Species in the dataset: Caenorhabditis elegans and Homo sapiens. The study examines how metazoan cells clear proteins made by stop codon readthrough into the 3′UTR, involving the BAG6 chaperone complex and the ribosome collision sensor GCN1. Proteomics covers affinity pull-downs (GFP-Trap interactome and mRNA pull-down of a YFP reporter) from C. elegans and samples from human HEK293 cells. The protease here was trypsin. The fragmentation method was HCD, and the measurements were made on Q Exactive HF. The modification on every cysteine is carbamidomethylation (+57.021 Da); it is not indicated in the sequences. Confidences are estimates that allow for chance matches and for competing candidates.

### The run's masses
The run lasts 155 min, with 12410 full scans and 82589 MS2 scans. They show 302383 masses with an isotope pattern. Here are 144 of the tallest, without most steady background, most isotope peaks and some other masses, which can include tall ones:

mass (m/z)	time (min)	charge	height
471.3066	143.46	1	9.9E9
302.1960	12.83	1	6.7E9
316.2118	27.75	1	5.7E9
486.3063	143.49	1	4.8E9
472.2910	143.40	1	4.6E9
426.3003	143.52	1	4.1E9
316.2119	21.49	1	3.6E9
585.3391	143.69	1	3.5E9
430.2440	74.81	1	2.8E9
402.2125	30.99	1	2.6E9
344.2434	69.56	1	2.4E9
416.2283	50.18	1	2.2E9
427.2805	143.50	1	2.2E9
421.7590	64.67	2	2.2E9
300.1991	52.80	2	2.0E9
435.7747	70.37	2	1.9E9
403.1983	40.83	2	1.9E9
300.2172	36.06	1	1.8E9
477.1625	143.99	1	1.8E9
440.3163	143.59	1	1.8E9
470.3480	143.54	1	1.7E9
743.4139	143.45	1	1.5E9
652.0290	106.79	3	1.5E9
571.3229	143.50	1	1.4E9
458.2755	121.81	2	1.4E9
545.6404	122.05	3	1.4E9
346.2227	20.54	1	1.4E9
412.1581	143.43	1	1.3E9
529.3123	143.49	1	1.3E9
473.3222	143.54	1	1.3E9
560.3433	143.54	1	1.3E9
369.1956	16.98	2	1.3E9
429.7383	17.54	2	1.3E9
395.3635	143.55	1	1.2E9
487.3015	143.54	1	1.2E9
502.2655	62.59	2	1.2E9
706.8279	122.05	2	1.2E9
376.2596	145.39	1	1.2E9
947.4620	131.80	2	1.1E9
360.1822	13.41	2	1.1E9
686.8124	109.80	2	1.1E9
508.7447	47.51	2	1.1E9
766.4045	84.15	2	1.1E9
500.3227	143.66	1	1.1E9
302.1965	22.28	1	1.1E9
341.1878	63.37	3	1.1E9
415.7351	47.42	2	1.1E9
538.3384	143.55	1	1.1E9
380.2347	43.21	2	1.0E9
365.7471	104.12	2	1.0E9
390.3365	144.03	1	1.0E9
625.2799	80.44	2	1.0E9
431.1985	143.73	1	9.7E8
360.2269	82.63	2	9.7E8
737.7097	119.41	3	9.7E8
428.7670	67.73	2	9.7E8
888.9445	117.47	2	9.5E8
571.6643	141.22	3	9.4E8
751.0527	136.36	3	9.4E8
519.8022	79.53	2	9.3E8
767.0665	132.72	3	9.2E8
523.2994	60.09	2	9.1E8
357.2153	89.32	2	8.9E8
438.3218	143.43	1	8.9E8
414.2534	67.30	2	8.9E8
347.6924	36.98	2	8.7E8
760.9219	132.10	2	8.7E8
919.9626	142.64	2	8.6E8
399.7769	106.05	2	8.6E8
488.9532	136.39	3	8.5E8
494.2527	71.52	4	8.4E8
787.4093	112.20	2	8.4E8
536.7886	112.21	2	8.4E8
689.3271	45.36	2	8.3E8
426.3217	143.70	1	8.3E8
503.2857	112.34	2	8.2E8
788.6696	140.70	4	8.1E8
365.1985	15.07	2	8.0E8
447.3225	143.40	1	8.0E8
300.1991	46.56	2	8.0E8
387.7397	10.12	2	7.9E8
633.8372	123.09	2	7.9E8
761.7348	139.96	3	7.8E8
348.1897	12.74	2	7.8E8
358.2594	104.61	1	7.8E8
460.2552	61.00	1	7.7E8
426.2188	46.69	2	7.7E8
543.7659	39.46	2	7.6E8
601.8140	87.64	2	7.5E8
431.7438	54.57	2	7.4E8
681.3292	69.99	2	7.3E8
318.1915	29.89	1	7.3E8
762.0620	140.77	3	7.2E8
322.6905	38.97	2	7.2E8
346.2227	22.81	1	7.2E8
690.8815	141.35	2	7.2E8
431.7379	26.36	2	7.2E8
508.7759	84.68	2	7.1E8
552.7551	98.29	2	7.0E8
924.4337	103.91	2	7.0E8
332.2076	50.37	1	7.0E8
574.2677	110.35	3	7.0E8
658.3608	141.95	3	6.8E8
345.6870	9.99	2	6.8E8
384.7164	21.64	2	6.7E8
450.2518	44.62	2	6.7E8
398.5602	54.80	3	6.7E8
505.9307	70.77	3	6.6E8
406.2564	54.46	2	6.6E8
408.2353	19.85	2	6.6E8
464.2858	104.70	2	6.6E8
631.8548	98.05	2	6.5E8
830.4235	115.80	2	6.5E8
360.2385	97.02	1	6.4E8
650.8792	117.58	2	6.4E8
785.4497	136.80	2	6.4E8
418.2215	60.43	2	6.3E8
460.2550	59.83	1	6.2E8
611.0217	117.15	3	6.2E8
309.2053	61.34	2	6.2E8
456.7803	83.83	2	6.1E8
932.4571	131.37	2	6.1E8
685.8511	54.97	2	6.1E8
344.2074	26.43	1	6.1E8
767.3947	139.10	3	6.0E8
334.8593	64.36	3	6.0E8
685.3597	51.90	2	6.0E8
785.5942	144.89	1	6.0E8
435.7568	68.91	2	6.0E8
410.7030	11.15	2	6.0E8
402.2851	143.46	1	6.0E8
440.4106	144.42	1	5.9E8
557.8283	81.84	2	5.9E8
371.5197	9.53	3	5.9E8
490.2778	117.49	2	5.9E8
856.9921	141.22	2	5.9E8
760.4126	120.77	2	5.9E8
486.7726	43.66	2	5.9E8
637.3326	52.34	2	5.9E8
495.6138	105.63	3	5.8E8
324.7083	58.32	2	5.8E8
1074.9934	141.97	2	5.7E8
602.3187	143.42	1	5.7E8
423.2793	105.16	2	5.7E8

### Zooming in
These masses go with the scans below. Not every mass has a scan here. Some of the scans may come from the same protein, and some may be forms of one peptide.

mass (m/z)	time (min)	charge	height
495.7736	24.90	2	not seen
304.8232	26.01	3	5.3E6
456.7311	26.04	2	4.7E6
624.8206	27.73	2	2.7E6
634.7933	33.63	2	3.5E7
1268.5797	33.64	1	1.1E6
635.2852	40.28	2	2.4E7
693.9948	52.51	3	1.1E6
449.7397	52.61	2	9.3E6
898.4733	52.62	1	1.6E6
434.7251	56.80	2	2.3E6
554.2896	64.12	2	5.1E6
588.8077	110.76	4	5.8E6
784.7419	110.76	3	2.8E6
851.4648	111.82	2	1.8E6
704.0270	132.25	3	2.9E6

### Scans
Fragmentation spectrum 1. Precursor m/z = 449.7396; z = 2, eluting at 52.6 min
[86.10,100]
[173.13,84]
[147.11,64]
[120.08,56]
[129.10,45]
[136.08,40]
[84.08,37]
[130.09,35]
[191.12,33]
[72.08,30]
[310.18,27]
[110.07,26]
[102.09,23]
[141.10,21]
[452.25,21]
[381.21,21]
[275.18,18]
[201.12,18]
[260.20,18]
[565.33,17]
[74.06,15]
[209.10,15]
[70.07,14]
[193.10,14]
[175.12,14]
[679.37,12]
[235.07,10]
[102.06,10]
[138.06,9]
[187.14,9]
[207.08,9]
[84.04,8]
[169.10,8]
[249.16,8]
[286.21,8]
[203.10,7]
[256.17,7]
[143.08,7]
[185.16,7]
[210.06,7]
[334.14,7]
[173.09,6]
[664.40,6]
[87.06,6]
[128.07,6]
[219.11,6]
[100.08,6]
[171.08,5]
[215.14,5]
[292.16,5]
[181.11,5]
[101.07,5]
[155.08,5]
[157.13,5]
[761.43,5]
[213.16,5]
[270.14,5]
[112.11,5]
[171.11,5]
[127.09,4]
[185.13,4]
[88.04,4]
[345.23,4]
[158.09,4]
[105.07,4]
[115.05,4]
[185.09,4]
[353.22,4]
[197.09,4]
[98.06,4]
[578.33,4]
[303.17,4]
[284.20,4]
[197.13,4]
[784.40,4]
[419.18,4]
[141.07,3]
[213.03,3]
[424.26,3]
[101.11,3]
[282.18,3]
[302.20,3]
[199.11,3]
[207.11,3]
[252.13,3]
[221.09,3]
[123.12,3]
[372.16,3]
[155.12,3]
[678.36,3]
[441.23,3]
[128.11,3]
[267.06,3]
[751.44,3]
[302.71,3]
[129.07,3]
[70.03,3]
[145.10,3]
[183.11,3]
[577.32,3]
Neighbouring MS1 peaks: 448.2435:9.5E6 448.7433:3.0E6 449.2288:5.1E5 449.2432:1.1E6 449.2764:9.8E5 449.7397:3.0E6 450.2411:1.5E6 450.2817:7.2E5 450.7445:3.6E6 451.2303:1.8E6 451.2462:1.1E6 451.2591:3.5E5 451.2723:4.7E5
Peak assignments: 147.11: y1 +K, 310.18: y2 +Y, 381.21: y3 +A, 452.25: y4 +A, 565.33: y5 +L, 664.40: y6 +V, 751.44: y7 +S, 235.07: b2 +M(ox)S, 334.14: b3 +V, 129.10: y1-H2O, 130.09: y1-NH3, 292.16: y2-H2O, 171.08: b2-CH4SO, 270.14: b3-CH4SO, 207.08: a2, 441.23: precursor-NH3++, 256.17: internal-LAA, 284.20: internal-VLA, 72.08: imm(V), 84.08: imm(K-NH3), 86.10: imm(L/I), 101.11: imm(K), 136.08: imm(Y)
Assignment: M(ox)SVLAAYK
How sure: confident, 99%
Protein: NADH dehydrogenase [ubiquinone] 1 alpha subcomplex subunit 6 (nuo-3, O18236)

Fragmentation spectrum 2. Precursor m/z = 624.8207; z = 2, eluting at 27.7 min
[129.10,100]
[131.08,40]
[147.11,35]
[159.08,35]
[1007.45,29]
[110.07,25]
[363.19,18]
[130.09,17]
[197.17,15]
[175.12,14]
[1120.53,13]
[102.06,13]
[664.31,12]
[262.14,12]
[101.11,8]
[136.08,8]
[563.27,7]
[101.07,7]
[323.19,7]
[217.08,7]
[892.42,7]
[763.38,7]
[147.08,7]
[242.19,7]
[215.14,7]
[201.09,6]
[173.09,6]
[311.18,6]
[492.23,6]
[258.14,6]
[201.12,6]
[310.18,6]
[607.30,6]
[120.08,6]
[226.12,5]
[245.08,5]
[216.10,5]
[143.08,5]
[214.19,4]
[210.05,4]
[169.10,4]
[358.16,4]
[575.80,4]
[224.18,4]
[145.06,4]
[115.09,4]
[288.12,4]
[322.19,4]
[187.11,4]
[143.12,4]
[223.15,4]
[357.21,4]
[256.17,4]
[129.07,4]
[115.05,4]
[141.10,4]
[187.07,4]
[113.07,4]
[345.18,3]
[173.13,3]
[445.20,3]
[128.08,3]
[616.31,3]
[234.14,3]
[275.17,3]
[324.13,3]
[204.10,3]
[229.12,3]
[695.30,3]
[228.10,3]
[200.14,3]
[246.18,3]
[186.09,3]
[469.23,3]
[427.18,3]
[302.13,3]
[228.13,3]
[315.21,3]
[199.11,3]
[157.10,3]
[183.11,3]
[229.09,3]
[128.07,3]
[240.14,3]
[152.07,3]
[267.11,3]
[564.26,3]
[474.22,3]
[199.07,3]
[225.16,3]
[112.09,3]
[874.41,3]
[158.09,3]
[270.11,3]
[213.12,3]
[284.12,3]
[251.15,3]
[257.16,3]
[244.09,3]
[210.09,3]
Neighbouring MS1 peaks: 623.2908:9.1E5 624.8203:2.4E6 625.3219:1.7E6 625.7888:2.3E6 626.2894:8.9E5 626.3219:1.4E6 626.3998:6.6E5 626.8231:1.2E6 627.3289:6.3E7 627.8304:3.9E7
Peak assignments: 147.11: y1 +K, 262.14: y2 +D, 363.19: y3 +T, 492.23: y4 +E, 563.27: y5 +A, 664.31: y6 +T, 763.38: y7 +V, 892.42: y8 +E, 1007.45: y9 +D, 1120.53: y10 +I, 242.19: b2 +KI, 357.21: b3 +D, 129.10: y1-H2O, 130.09: y1-NH3, 345.18: y3-H2O, 474.22: y4-H2O, 874.41: y8-H2O, 224.18: b2-H2O, 225.16: b2-NH3, 469.23: b4-NH3, 101.11: a1, 214.19: a2, 616.31: precursor-NH3++, 284.12: internal-TAE-H2O, 302.13: internal-TAE, 358.16: internal-IDE, 445.20: internal-DEVT, 102.06: imm(E)
Assignment: KIDEVTAETDK
How sure: confident, 99%
Protein: SAP domain-containing protein (CELE_Y53G8AR.6, Q9N3G0)

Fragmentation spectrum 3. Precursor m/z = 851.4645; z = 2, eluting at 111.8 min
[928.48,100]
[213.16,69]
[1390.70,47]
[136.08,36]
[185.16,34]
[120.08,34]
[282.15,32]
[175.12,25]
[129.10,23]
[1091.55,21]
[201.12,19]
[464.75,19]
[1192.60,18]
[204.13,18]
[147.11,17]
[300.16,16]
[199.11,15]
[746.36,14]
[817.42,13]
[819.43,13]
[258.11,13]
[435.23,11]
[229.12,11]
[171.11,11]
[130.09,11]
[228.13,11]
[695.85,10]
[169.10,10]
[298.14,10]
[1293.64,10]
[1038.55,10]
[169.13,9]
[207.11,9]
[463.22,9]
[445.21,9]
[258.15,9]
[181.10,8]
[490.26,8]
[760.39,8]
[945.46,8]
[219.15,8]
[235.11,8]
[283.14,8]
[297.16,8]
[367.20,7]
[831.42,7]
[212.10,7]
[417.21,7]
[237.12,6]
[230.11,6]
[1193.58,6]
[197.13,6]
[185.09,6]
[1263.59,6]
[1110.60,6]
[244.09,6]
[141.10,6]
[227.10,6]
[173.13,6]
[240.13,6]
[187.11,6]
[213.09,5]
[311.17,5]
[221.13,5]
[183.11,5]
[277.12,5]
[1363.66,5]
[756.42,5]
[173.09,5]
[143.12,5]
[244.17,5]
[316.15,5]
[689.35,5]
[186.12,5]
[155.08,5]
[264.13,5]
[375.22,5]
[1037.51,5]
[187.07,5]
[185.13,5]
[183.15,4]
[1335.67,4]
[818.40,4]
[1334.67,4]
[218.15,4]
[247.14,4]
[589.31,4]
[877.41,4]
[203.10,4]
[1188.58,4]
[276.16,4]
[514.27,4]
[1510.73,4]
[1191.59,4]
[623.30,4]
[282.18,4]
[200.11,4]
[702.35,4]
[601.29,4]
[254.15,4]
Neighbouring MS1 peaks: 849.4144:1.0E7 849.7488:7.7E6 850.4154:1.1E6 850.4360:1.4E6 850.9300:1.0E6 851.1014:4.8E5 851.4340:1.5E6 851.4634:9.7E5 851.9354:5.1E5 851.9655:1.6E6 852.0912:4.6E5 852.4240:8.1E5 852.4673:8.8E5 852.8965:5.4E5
Peak assignments: 175.12: y1 +R, 490.26: y4 +TVD, 760.39: y7 +GNV, 831.42: y8 +A, 928.48: y9 +P, 464.75: y9++, 1091.55: y10 +Y, 1192.60: y11 +T, 1293.64: y12 +T, 1390.70: y13 +P, 695.85: y13++, 213.16: b2 +LV, 185.16: a2, 282.15: internal-PTT-H2O, 298.14: internal-TVD-H2O, 300.16: internal-PTT, 316.15: internal-TVD, 463.22: internal-PTTY, 136.08: imm(Y)
Assignment: LVVPTTYPAGNVTVDR
How sure: confident, 99%
Protein: Mediator of RNA polymerase II transcription subunit 15 (mdt-15, Q21955)

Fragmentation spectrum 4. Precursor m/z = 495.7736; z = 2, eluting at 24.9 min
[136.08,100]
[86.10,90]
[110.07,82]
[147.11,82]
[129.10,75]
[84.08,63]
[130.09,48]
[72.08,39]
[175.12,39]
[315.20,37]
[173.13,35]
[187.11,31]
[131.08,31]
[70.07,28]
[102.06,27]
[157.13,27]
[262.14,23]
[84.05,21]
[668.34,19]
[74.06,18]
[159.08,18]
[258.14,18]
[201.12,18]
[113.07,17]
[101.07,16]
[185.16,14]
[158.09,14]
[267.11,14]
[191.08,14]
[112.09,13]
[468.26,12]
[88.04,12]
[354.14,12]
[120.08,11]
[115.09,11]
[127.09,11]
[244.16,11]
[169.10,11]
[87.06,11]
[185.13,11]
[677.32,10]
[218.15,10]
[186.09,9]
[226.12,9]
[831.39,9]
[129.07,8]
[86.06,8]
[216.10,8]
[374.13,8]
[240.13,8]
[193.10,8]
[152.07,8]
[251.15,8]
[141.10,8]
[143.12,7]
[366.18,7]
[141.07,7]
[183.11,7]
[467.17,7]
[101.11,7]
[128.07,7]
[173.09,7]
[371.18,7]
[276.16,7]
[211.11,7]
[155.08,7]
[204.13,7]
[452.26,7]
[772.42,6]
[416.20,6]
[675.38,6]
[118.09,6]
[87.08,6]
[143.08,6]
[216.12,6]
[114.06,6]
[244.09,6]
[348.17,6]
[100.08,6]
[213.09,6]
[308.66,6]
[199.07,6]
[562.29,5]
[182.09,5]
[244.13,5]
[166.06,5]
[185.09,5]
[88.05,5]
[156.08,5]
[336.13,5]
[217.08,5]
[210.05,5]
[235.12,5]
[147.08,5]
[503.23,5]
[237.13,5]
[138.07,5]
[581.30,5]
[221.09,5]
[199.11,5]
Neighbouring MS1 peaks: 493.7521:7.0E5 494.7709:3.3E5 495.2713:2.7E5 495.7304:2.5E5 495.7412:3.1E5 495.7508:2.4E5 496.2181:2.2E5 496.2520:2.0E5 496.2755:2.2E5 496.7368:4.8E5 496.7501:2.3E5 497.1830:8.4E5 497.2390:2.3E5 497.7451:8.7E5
Peak assignments: 147.11: y1 +K, 262.14: y2 +D, 267.11: b2 +HE, 366.18: b3 +V, 503.23: b4 +H, 308.66: b5++ +L, 129.10: y1-H2O, 130.09: y1-NH3, 244.13: y2-H2O, 348.17: b3-H2O, 72.08: imm(V), 84.05: imm(E-H2O), 84.08: imm(K-NH3), 86.10: imm(L/I), 88.04: imm(D), 101.11: imm(K), 102.06: imm(E), 110.07: imm(H)
Assignment: HEVHLIDK
How sure: likely, 75%
Protein: SAP domain-containing protein (CELE_Y53G8AR.6, Q9N3G0), if the peptide is right

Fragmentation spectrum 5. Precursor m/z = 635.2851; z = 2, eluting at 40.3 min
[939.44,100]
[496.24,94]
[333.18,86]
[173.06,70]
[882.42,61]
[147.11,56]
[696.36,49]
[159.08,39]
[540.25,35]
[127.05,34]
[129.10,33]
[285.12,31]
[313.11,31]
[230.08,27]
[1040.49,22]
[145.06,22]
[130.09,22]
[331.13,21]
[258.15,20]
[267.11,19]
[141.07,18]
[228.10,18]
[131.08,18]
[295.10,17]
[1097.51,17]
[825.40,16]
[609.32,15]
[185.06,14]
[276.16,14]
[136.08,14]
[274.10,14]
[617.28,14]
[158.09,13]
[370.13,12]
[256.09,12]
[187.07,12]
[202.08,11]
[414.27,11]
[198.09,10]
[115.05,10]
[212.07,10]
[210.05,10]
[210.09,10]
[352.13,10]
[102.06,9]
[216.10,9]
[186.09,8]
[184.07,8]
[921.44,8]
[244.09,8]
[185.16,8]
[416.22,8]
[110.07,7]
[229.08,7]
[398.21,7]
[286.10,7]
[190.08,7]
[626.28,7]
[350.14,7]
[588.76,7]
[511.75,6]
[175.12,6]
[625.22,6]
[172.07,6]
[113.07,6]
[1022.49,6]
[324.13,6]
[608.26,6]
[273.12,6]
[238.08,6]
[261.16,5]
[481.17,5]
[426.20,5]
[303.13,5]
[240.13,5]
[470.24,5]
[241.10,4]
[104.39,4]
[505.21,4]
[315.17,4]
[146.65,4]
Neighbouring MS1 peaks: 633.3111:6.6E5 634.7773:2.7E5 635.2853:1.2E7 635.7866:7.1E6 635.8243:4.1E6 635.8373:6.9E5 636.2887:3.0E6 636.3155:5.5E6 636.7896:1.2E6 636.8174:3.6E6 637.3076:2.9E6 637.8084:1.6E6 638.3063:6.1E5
Peak assignments: 147.11: y1 +K, 276.16: y2 +E, 333.18: y3 +G, 496.24: y4 +Y, 609.32: y5 +I, 696.36: y6 +S, 825.40: y7 +E, 882.42: y8 +G, 939.44: y9 +G, 1040.49: y10 +T, 1097.51: y11 +G, 173.06: b2 +GN(deam), 230.08: b3 +G, 331.13: b4 +T, 129.10: y1-H2O, 130.09: y1-NH3, 258.15: y2-H2O, 315.17: y3-H2O, 921.44: y9-H2O, 511.75: y10-H2O++, 540.25: y11-H2O++, 212.07: b3-H2O, 313.11: b4-H2O, 370.13: b5-H2O, 145.06: a2, 202.08: a3, 303.13: a4, 626.28: precursor-H2O++, 115.05: internal-GG, 131.08: internal-GT-CO, 141.07: internal-GT-H2O, 159.08: internal-GT, 187.07: internal-GE, 198.09: internal-GTG-H2O, 216.10: internal-GTG, 244.09: internal-GGE, 256.09: internal-N(deam)GT-H2O, 273.12: internal-GTGG, 274.10: internal-N(deam)GT, 350.14: internal-YGE, 102.06: imm(E), 136.08: imm(Y)
Assignment: GN(deam)GTGGESIYGEK
How sure: probable, 95%
Protein: Peptidyl-prolyl cis-trans isomerase 7 (cyn-7, P52015) (or a close relative)

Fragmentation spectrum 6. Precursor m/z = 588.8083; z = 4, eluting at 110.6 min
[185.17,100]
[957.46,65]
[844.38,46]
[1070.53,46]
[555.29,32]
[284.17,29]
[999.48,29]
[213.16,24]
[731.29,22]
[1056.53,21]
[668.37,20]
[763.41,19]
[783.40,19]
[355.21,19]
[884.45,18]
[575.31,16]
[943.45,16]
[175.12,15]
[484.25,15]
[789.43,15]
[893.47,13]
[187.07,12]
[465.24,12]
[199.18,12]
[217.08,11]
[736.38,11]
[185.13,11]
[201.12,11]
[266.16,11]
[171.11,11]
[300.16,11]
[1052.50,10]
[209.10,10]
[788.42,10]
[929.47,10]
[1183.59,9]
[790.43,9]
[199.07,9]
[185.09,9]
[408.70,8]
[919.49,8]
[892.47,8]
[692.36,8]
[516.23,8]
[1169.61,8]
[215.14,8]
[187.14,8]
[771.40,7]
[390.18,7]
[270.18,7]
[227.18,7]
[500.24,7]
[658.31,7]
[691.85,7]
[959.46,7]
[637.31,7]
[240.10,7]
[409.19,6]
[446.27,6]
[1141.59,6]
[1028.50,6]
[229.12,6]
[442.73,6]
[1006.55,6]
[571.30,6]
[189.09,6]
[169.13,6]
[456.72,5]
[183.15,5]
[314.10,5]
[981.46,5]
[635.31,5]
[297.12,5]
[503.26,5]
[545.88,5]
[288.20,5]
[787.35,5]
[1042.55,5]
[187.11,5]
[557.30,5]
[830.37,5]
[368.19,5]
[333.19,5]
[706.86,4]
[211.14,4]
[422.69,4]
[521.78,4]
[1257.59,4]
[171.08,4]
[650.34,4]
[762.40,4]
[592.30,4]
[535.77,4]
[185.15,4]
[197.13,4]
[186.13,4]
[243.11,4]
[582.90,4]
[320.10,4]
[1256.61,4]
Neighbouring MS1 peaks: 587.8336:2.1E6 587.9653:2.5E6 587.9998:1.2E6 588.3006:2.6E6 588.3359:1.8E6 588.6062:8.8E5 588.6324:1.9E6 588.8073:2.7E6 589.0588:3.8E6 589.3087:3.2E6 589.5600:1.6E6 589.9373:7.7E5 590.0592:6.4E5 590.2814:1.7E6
Peak assignments: 284.17: y2 +HK, 355.21: y3 +A, 484.25: y4 +E, 555.29: y5 +A, 668.37: y6 +L, 783.40: y7 +D, 884.45: y8 +T, 442.73: y8++, 999.48: y9 +D, 1183.59: y11 +LA, 592.30: y11++, 535.77: y20++++, 213.16: b2 +LV, 270.18: b3 +G, 943.45: b9, 1056.53: b10 +L, 1169.61: b11 +L, 266.16: y2-H2O, 981.46: y9-H2O, 1052.50: y10-H2O, 185.17: a2, 300.16: internal-LAD, 409.19: internal-AEAH
Assignment: LVGEGERSDLLLADTDLAEAHK
How sure: confident, 99%
Protein: Ubiquitin carboxyl-terminal hydrolase (ubh-2, Q8MNY0)
Likely co-fragmented peptide: QNFLPSESAGGVELSAR/3 at m/z 587.97, with 175.12: y1, 243.11: b2, 333.19: y3, 390.18: b3, 446.27: y4, 503.26: b4, 575.31: y5, 788.42: y8

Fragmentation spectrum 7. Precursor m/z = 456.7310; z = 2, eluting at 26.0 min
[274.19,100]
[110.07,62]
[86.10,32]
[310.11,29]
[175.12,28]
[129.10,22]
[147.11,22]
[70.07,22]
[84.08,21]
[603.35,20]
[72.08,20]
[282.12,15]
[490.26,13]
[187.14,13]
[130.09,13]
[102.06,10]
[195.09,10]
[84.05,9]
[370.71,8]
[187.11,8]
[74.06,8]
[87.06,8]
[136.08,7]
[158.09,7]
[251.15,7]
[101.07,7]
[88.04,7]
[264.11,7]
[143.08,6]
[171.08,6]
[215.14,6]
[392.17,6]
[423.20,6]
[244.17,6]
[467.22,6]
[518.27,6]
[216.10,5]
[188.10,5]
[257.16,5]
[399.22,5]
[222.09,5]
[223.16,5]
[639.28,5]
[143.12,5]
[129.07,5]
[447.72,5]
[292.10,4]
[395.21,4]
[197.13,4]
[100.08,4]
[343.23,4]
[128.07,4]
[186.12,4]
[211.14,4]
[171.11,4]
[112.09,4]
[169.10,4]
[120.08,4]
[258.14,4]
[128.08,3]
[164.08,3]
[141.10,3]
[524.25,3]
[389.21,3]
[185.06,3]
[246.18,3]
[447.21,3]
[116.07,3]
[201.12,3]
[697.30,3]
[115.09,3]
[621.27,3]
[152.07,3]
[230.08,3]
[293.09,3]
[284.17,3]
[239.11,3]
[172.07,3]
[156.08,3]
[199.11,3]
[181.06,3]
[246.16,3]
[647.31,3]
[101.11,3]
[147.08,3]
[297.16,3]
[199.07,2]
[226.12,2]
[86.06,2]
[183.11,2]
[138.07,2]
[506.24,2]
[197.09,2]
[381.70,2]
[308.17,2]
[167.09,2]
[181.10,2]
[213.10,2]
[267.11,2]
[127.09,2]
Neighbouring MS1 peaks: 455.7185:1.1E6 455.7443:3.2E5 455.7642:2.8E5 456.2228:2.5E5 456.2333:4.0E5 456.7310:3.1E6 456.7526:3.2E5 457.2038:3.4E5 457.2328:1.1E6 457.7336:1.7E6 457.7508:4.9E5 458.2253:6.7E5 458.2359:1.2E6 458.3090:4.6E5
Peak assignments: 175.12: y1 +R, 274.19: y2 +V, 389.21: y3 +D, 490.26: y4 +T, 603.35: y5 +L, 370.71: y6++ +H, 399.22: y7++ +G, 310.11: b3 +N(deam)GH, 423.20: b4 +L, 524.25: b5 +T, 639.28: b6 +D, 158.09: y1-NH3, 257.16: y2-NH3, 292.10: b3-H2O, 293.09: b3-NH3, 506.24: b5-H2O, 621.27: b6-H2O, 88.04: a1, 282.12: a3, 395.21: a4, 167.09: internal-GH-CO, 187.14: internal-LT-CO, 195.09: internal-GH, 197.13: internal-LT-H2O, 215.14: internal-LT, 223.16: internal-HL-CO, 251.15: internal-HL, 308.17: internal-GHL, 467.22: internal-HLTD, 72.08: imm(V), 74.06: imm(T), 86.10: imm(L/I), 110.07: imm(H), 112.09: imm(R-NH3)
Assignment: N(deam)GHLTDVR
How sure: confident, 99%
Protein: NADH dehydrogenase [ubiquinone] 1 alpha subcomplex subunit 6 (nuo-3, O18236)

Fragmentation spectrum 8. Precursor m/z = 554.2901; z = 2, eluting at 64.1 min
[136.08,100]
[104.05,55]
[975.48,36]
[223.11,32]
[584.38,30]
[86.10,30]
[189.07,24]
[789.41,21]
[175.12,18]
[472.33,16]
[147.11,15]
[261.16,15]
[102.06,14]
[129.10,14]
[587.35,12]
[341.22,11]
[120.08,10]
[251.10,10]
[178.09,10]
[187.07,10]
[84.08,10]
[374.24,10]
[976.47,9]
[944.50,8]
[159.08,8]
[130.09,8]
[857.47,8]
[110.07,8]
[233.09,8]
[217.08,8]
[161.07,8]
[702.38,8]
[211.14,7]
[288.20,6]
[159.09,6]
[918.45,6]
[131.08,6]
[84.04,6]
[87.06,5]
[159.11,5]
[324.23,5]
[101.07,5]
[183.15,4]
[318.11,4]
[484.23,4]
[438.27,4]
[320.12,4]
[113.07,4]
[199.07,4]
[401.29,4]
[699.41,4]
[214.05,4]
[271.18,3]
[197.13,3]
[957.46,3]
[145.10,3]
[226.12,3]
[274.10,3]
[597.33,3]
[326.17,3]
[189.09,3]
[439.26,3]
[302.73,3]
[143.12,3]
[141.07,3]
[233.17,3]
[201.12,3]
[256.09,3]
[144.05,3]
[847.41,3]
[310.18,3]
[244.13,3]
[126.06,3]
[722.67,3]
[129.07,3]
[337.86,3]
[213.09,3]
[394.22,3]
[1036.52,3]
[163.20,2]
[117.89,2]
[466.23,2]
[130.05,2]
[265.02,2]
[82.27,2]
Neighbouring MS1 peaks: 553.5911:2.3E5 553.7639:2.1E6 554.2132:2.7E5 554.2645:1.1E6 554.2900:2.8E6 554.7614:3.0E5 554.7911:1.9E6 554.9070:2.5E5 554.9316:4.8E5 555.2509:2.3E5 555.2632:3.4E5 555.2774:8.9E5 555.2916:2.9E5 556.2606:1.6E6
Peak assignments: 147.11: y1 +K, 261.16: y2 +N, 374.24: y3 +L, 584.38: y5 +PL, 699.41: y6 +D, 857.47: y8 +SA, 944.50: y9 +S, 251.10: b2 +YS, 847.41: b8, 129.10: y1-H2O, 130.09: y1-NH3, 244.13: y2-NH3, 233.09: b2-H2O, 320.12: b3-H2O, 223.11: a2, 256.09: internal-SAD-H2O, 274.10: internal-SAD, 324.23: internal-PLL, 326.17: internal-DPL, 341.22: internal-LLN, 438.27: internal-PLLN, 439.26: internal-DPLL, 84.08: imm(K-NH3), 86.10: imm(L/I), 87.06: imm(N), 136.08: imm(Y)
Assignment: YSSADPLLNK
How sure: confident, 99%
Protein: Putative inositol monophosphatase 3 (gpap-1, Q5ZEQ3)
Likely co-fragmented peptide: MGESDDAILR/2 at m/z 553.76, with 175.12: y1, 189.07: b2, 288.20: y2, 318.11: b3, 401.29: y3, 472.33: y4, 587.35: y5, 702.38: y6, 789.41: y7, 918.45: y8, 975.48: y9

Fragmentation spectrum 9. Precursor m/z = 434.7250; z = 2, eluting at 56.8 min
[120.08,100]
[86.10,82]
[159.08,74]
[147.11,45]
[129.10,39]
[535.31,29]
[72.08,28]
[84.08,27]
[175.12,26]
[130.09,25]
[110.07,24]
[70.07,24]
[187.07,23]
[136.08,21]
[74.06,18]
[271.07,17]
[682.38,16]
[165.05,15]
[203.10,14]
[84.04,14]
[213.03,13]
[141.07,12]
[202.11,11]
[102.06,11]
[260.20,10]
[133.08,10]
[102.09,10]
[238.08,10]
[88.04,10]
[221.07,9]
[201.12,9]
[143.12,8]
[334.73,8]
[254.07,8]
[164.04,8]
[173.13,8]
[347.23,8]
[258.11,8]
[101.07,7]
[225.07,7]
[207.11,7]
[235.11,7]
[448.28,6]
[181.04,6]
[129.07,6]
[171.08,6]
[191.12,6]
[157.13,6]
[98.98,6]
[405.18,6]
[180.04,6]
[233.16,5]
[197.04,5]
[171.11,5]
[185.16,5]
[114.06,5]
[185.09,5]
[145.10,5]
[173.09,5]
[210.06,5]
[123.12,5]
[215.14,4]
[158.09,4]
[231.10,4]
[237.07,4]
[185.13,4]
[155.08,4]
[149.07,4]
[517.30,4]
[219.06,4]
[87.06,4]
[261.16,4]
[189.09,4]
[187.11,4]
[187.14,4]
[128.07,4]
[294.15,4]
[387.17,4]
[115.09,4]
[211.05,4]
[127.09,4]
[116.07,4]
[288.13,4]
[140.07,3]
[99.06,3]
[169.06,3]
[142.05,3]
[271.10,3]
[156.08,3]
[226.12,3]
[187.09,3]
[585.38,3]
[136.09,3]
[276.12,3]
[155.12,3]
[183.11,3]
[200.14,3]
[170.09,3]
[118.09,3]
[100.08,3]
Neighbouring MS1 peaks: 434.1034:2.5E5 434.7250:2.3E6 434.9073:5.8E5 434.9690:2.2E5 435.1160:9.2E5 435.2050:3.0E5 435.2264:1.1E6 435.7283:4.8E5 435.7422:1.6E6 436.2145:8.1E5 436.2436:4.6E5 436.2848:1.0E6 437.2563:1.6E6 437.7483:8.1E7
Peak assignments: 147.11: y1 +K, 260.20: y2 +I, 347.23: y3 +S, 448.28: y4 +T, 535.31: y5 +S, 682.38: y6 +F, 187.07: b2 +DA, 129.10: y1-H2O, 130.09: y1-NH3, 517.30: y5-H2O, 169.06: b2-H2O, 88.04: a1, 159.08: a2, 74.06: imm(T), 84.08: imm(K-NH3), 86.10: imm(L/I), 120.08: imm(F)
Assignment: DAFSTSIK
How sure: confident, 99%
Protein: Ubiquitin carboxyl-terminal hydrolase (ubh-2, Q8MNY0)

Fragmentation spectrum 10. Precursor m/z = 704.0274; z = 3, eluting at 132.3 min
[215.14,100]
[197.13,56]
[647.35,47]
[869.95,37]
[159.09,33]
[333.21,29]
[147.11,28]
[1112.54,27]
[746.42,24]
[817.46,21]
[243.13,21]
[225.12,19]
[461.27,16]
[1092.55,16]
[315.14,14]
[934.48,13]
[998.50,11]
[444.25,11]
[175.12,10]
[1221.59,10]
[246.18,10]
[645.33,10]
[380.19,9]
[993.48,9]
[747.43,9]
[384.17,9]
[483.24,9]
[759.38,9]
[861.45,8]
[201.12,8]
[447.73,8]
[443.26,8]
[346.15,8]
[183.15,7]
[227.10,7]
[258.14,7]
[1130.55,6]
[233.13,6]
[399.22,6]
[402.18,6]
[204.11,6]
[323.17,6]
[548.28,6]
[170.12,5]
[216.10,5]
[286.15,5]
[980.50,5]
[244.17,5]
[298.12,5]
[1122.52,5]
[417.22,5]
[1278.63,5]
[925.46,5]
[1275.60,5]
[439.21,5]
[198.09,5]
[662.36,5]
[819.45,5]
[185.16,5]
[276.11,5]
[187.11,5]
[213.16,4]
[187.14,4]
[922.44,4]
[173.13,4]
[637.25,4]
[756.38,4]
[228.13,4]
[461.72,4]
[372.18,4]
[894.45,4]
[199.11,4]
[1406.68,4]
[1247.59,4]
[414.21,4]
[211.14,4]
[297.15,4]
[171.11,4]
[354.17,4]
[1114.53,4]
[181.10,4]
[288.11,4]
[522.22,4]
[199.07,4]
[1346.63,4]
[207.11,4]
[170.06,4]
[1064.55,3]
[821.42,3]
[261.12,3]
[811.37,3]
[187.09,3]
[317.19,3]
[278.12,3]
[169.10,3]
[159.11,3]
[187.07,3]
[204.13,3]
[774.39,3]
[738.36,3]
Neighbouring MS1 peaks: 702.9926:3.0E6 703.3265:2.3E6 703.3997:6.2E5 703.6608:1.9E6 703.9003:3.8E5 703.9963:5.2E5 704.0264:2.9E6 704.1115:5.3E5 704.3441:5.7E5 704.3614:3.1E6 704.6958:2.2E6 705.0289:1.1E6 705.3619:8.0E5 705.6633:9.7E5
Peak assignments: 147.11: y1 +K, 246.18: y2 +V, 333.21: y3 +S, 461.27: y4 +Q, 647.35: y5 +W, 746.42: y6 +V, 817.46: y7 +A, 821.42: y13++, 869.95: y14++ +P, 934.48: y15++ +E, 243.13: b2 +EI, 372.18: b3 +E, 1130.55: b9, 443.26: y4-H2O, 444.25: y4-NH3, 861.45: y14-NH3++, 925.46: y15-H2O++, 225.12: b2-H2O, 354.17: b3-H2O, 998.50: b8-H2O, 1112.54: b9-H2O, 1275.60: b10-H2O, 1346.63: b11-H2O, 215.14: a2, 159.11: internal-SV-CO, 169.10: internal-SV-H2O, 171.11: internal-AV, 187.11: internal-SV, 198.09: internal-QS-H2O, 199.11: internal-EP-CO, 216.10: internal-QS, 227.10: internal-EP, 233.13: internal-PY-CO, 261.12: internal-PY, 278.12: internal-NY, 384.17: internal-WQS-H2O, 402.18: internal-WQS, 414.21: internal-VWQ, 548.28: internal-YRLD, 759.38: internal-PYRLDN, 159.09: imm(W)
Assignment: EIEPYRLDNYAVWQSVK
How sure: confident, 99%
Protein: Putative inositol monophosphatase 3 (gpap-1, Q5ZEQ3)

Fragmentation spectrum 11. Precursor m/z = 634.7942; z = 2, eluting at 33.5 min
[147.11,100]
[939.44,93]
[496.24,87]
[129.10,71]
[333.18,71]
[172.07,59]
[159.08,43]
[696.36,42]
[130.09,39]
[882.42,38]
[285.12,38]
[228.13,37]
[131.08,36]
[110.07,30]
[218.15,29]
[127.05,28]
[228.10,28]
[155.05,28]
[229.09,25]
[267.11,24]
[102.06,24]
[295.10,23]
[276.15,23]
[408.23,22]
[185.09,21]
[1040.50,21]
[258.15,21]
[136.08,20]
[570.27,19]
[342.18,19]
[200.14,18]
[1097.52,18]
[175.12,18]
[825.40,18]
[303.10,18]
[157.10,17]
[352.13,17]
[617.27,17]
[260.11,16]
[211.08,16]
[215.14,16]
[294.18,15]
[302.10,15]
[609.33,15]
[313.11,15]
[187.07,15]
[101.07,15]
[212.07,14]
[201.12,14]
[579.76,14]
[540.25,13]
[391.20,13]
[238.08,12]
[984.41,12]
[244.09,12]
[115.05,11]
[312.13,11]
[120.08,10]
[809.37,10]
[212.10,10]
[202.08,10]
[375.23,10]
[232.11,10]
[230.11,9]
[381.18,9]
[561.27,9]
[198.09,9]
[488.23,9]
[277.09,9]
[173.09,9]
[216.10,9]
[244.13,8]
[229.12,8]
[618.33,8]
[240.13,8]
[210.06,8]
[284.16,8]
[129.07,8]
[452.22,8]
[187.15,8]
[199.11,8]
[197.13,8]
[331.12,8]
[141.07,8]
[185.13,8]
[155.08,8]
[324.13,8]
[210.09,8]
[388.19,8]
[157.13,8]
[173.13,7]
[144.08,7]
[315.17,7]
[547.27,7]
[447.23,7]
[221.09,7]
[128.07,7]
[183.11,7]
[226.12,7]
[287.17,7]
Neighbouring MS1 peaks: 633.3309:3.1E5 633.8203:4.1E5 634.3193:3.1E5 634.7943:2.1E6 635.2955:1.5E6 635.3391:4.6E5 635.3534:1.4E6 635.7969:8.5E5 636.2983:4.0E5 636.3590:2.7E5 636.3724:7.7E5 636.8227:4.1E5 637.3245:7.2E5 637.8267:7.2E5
Compared with scan 5, the neutral mass is about 0.98 Da lighter. Shared peaks include that scan's y3, y4, y5, y6, y7, y8, y9 and y10. Moved by the same mass: that scan's b2 to 172.07, b3 to 229.09.
Peak assignments: 147.11: y1 +K, 276.15: y2 +E, 333.18: y3 +G, 496.24: y4 +Y, 609.33: y5 +I, 696.36: y6 +S, 825.40: y7 +E, 882.42: y8 +G, 939.44: y9 +G, 1040.50: y10 +T, 172.07: b2 +GN, 229.09: b3 +G, 129.10: y1-H2O, 130.09: y1-NH3, 258.15: y2-H2O, 315.17: y3-H2O, 540.25: y11-H2O++, 155.05: b2-NH3, 211.08: b3-H2O, 212.07: b3-NH3, 312.13: b4-H2O, 313.11: b4-NH3, 144.08: a2, 115.05: internal-GG, 131.08: internal-GT-CO, 141.07: internal-GT-H2O, 159.08: internal-GT, 173.13: internal-SI-CO, 183.11: internal-SI-H2O, 187.07: internal-GE, 198.09: internal-GTG-H2O, 201.12: internal-SI, 216.10: internal-GTG, 221.09: internal-YG, 244.09: internal-GGE, 331.12: internal-GGES, 102.06: imm(E), 136.08: imm(Y)
Assignment: GNGTGGESIYGEK
How sure: confident, 99%
Protein: Peptidyl-prolyl cis-trans isomerase 7 (cyn-7, P52015) (or a close relative)

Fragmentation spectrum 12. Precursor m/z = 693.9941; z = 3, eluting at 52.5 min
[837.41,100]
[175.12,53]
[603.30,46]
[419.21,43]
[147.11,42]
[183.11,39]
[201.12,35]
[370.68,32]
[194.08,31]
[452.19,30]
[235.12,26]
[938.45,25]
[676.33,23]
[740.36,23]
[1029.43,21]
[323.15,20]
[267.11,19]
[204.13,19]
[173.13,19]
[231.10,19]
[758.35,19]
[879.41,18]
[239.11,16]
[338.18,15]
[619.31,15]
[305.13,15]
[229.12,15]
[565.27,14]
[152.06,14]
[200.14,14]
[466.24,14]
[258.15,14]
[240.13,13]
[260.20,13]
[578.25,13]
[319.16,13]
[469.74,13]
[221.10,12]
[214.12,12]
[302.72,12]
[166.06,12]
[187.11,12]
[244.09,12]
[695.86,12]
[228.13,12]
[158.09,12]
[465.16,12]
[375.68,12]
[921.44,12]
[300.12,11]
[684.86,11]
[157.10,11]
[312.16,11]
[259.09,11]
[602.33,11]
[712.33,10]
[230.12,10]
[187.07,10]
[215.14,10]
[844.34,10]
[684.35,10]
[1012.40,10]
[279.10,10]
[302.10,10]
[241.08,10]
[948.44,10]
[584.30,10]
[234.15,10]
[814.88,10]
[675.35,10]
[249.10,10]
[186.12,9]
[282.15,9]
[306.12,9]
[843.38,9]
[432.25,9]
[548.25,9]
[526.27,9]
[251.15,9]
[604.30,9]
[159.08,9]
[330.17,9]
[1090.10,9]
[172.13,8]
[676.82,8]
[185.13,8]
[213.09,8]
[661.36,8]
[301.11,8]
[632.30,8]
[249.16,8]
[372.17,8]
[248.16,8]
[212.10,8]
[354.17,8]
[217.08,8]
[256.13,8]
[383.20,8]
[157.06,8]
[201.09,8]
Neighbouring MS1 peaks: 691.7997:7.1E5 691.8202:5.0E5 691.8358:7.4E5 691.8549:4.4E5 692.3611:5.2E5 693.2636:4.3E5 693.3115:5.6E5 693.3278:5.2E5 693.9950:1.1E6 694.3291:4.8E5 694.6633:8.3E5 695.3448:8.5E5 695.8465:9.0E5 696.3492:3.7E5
Peak assignments: 175.12: y1 +R, 338.18: y2 +Y, 466.24: y3 +Q, 603.30: y4 +H, 740.36: y5 +H, 370.68: y5++, 837.41: y6 +P, 419.21: y6++, 938.45: y7 +T, 469.74: y7++, 526.27: y8++ +I, 619.31: y10++ +AD, 676.82: y11++ +D, 758.35: y12++ +Y, 814.88: y13++ +L, 879.41: y14++ +E, 632.30: y15+++ +H, 323.15: b3 +ANH, 452.19: b4 +E, 565.27: b5 +L, 843.38: b7 +YD, 1029.43: b9 +AD, 921.44: y7-NH3, 305.13: b3-H2O, 306.12: b3-NH3, 548.25: b5-NH3, 1012.40: b9-NH3, 158.09: a2, 302.10: internal-DAD, 312.16: internal-DIT-H2O, 330.17: internal-DIT, 465.16: internal-YDAD
Assignment: ANHELYDADITPHHQYR
How sure: confident, 99%
Protein: Uncharacterized protein (CELE_F14B8.6, Q19446)

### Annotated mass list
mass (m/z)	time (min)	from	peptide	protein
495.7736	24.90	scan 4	HEVHLIDK (uncertain)	SAP domain-containing protein (Q9N3G0), if the peptide is right
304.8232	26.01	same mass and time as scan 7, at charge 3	N(deam)GHLTDVR	nuo-3
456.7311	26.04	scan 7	N(deam)GHLTDVR	nuo-3
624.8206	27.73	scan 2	KIDEVTAETDK	SAP domain-containing protein (Q9N3G0)
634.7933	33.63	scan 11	GNGTGGESIYGEK	cyn-7 (or a close relative)
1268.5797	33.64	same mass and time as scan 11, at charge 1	GNGTGGESIYGEK	cyn-7 (or a close relative)
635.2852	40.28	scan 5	GN(deam)GTGGESIYGEK	cyn-7 (or a close relative)
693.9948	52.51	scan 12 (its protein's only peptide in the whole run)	ANHELYDADITPHHQYR	Uncharacterized protein (Q19446) (rests on one peptide)
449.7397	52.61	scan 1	M(ox)SVLAAYK	nuo-3
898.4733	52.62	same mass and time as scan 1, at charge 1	M(ox)SVLAAYK	nuo-3
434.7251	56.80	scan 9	DAFSTSIK	ubh-2
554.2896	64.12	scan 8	YSSADPLLNK	gpap-1
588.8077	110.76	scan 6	LVGEGERSDLLLADTDLAEAHK	ubh-2
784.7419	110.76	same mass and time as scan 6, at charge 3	LVGEGERSDLLLADTDLAEAHK	ubh-2
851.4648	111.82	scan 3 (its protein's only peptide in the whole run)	LVVPTTYPAGNVTVDR	mdt-15 (rests on one peptide)
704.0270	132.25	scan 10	EIEPYRLDNYAVWQSVK	gpap-1

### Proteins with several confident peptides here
- Scans 1 and 7: 2 peptides of NADH dehydrogenase [ubiquinone] 1 alpha subcomplex subunit 6 (nuo-3, O18236). These scans cover residues 32-39 and 73-80 of its 131 residues.
- Scans 6 and 9: 2 peptides of Ubiquitin carboxyl-terminal hydrolase (ubh-2, Q8MNY0). These scans cover residues 128-149 and 201-208 of its 227 residues.
- Scans 8 and 10: 2 peptides of Putative inositol monophosphatase 3 (gpap-1, Q5ZEQ3). These scans cover residues 129-145 and 316-325 of its 348 residues.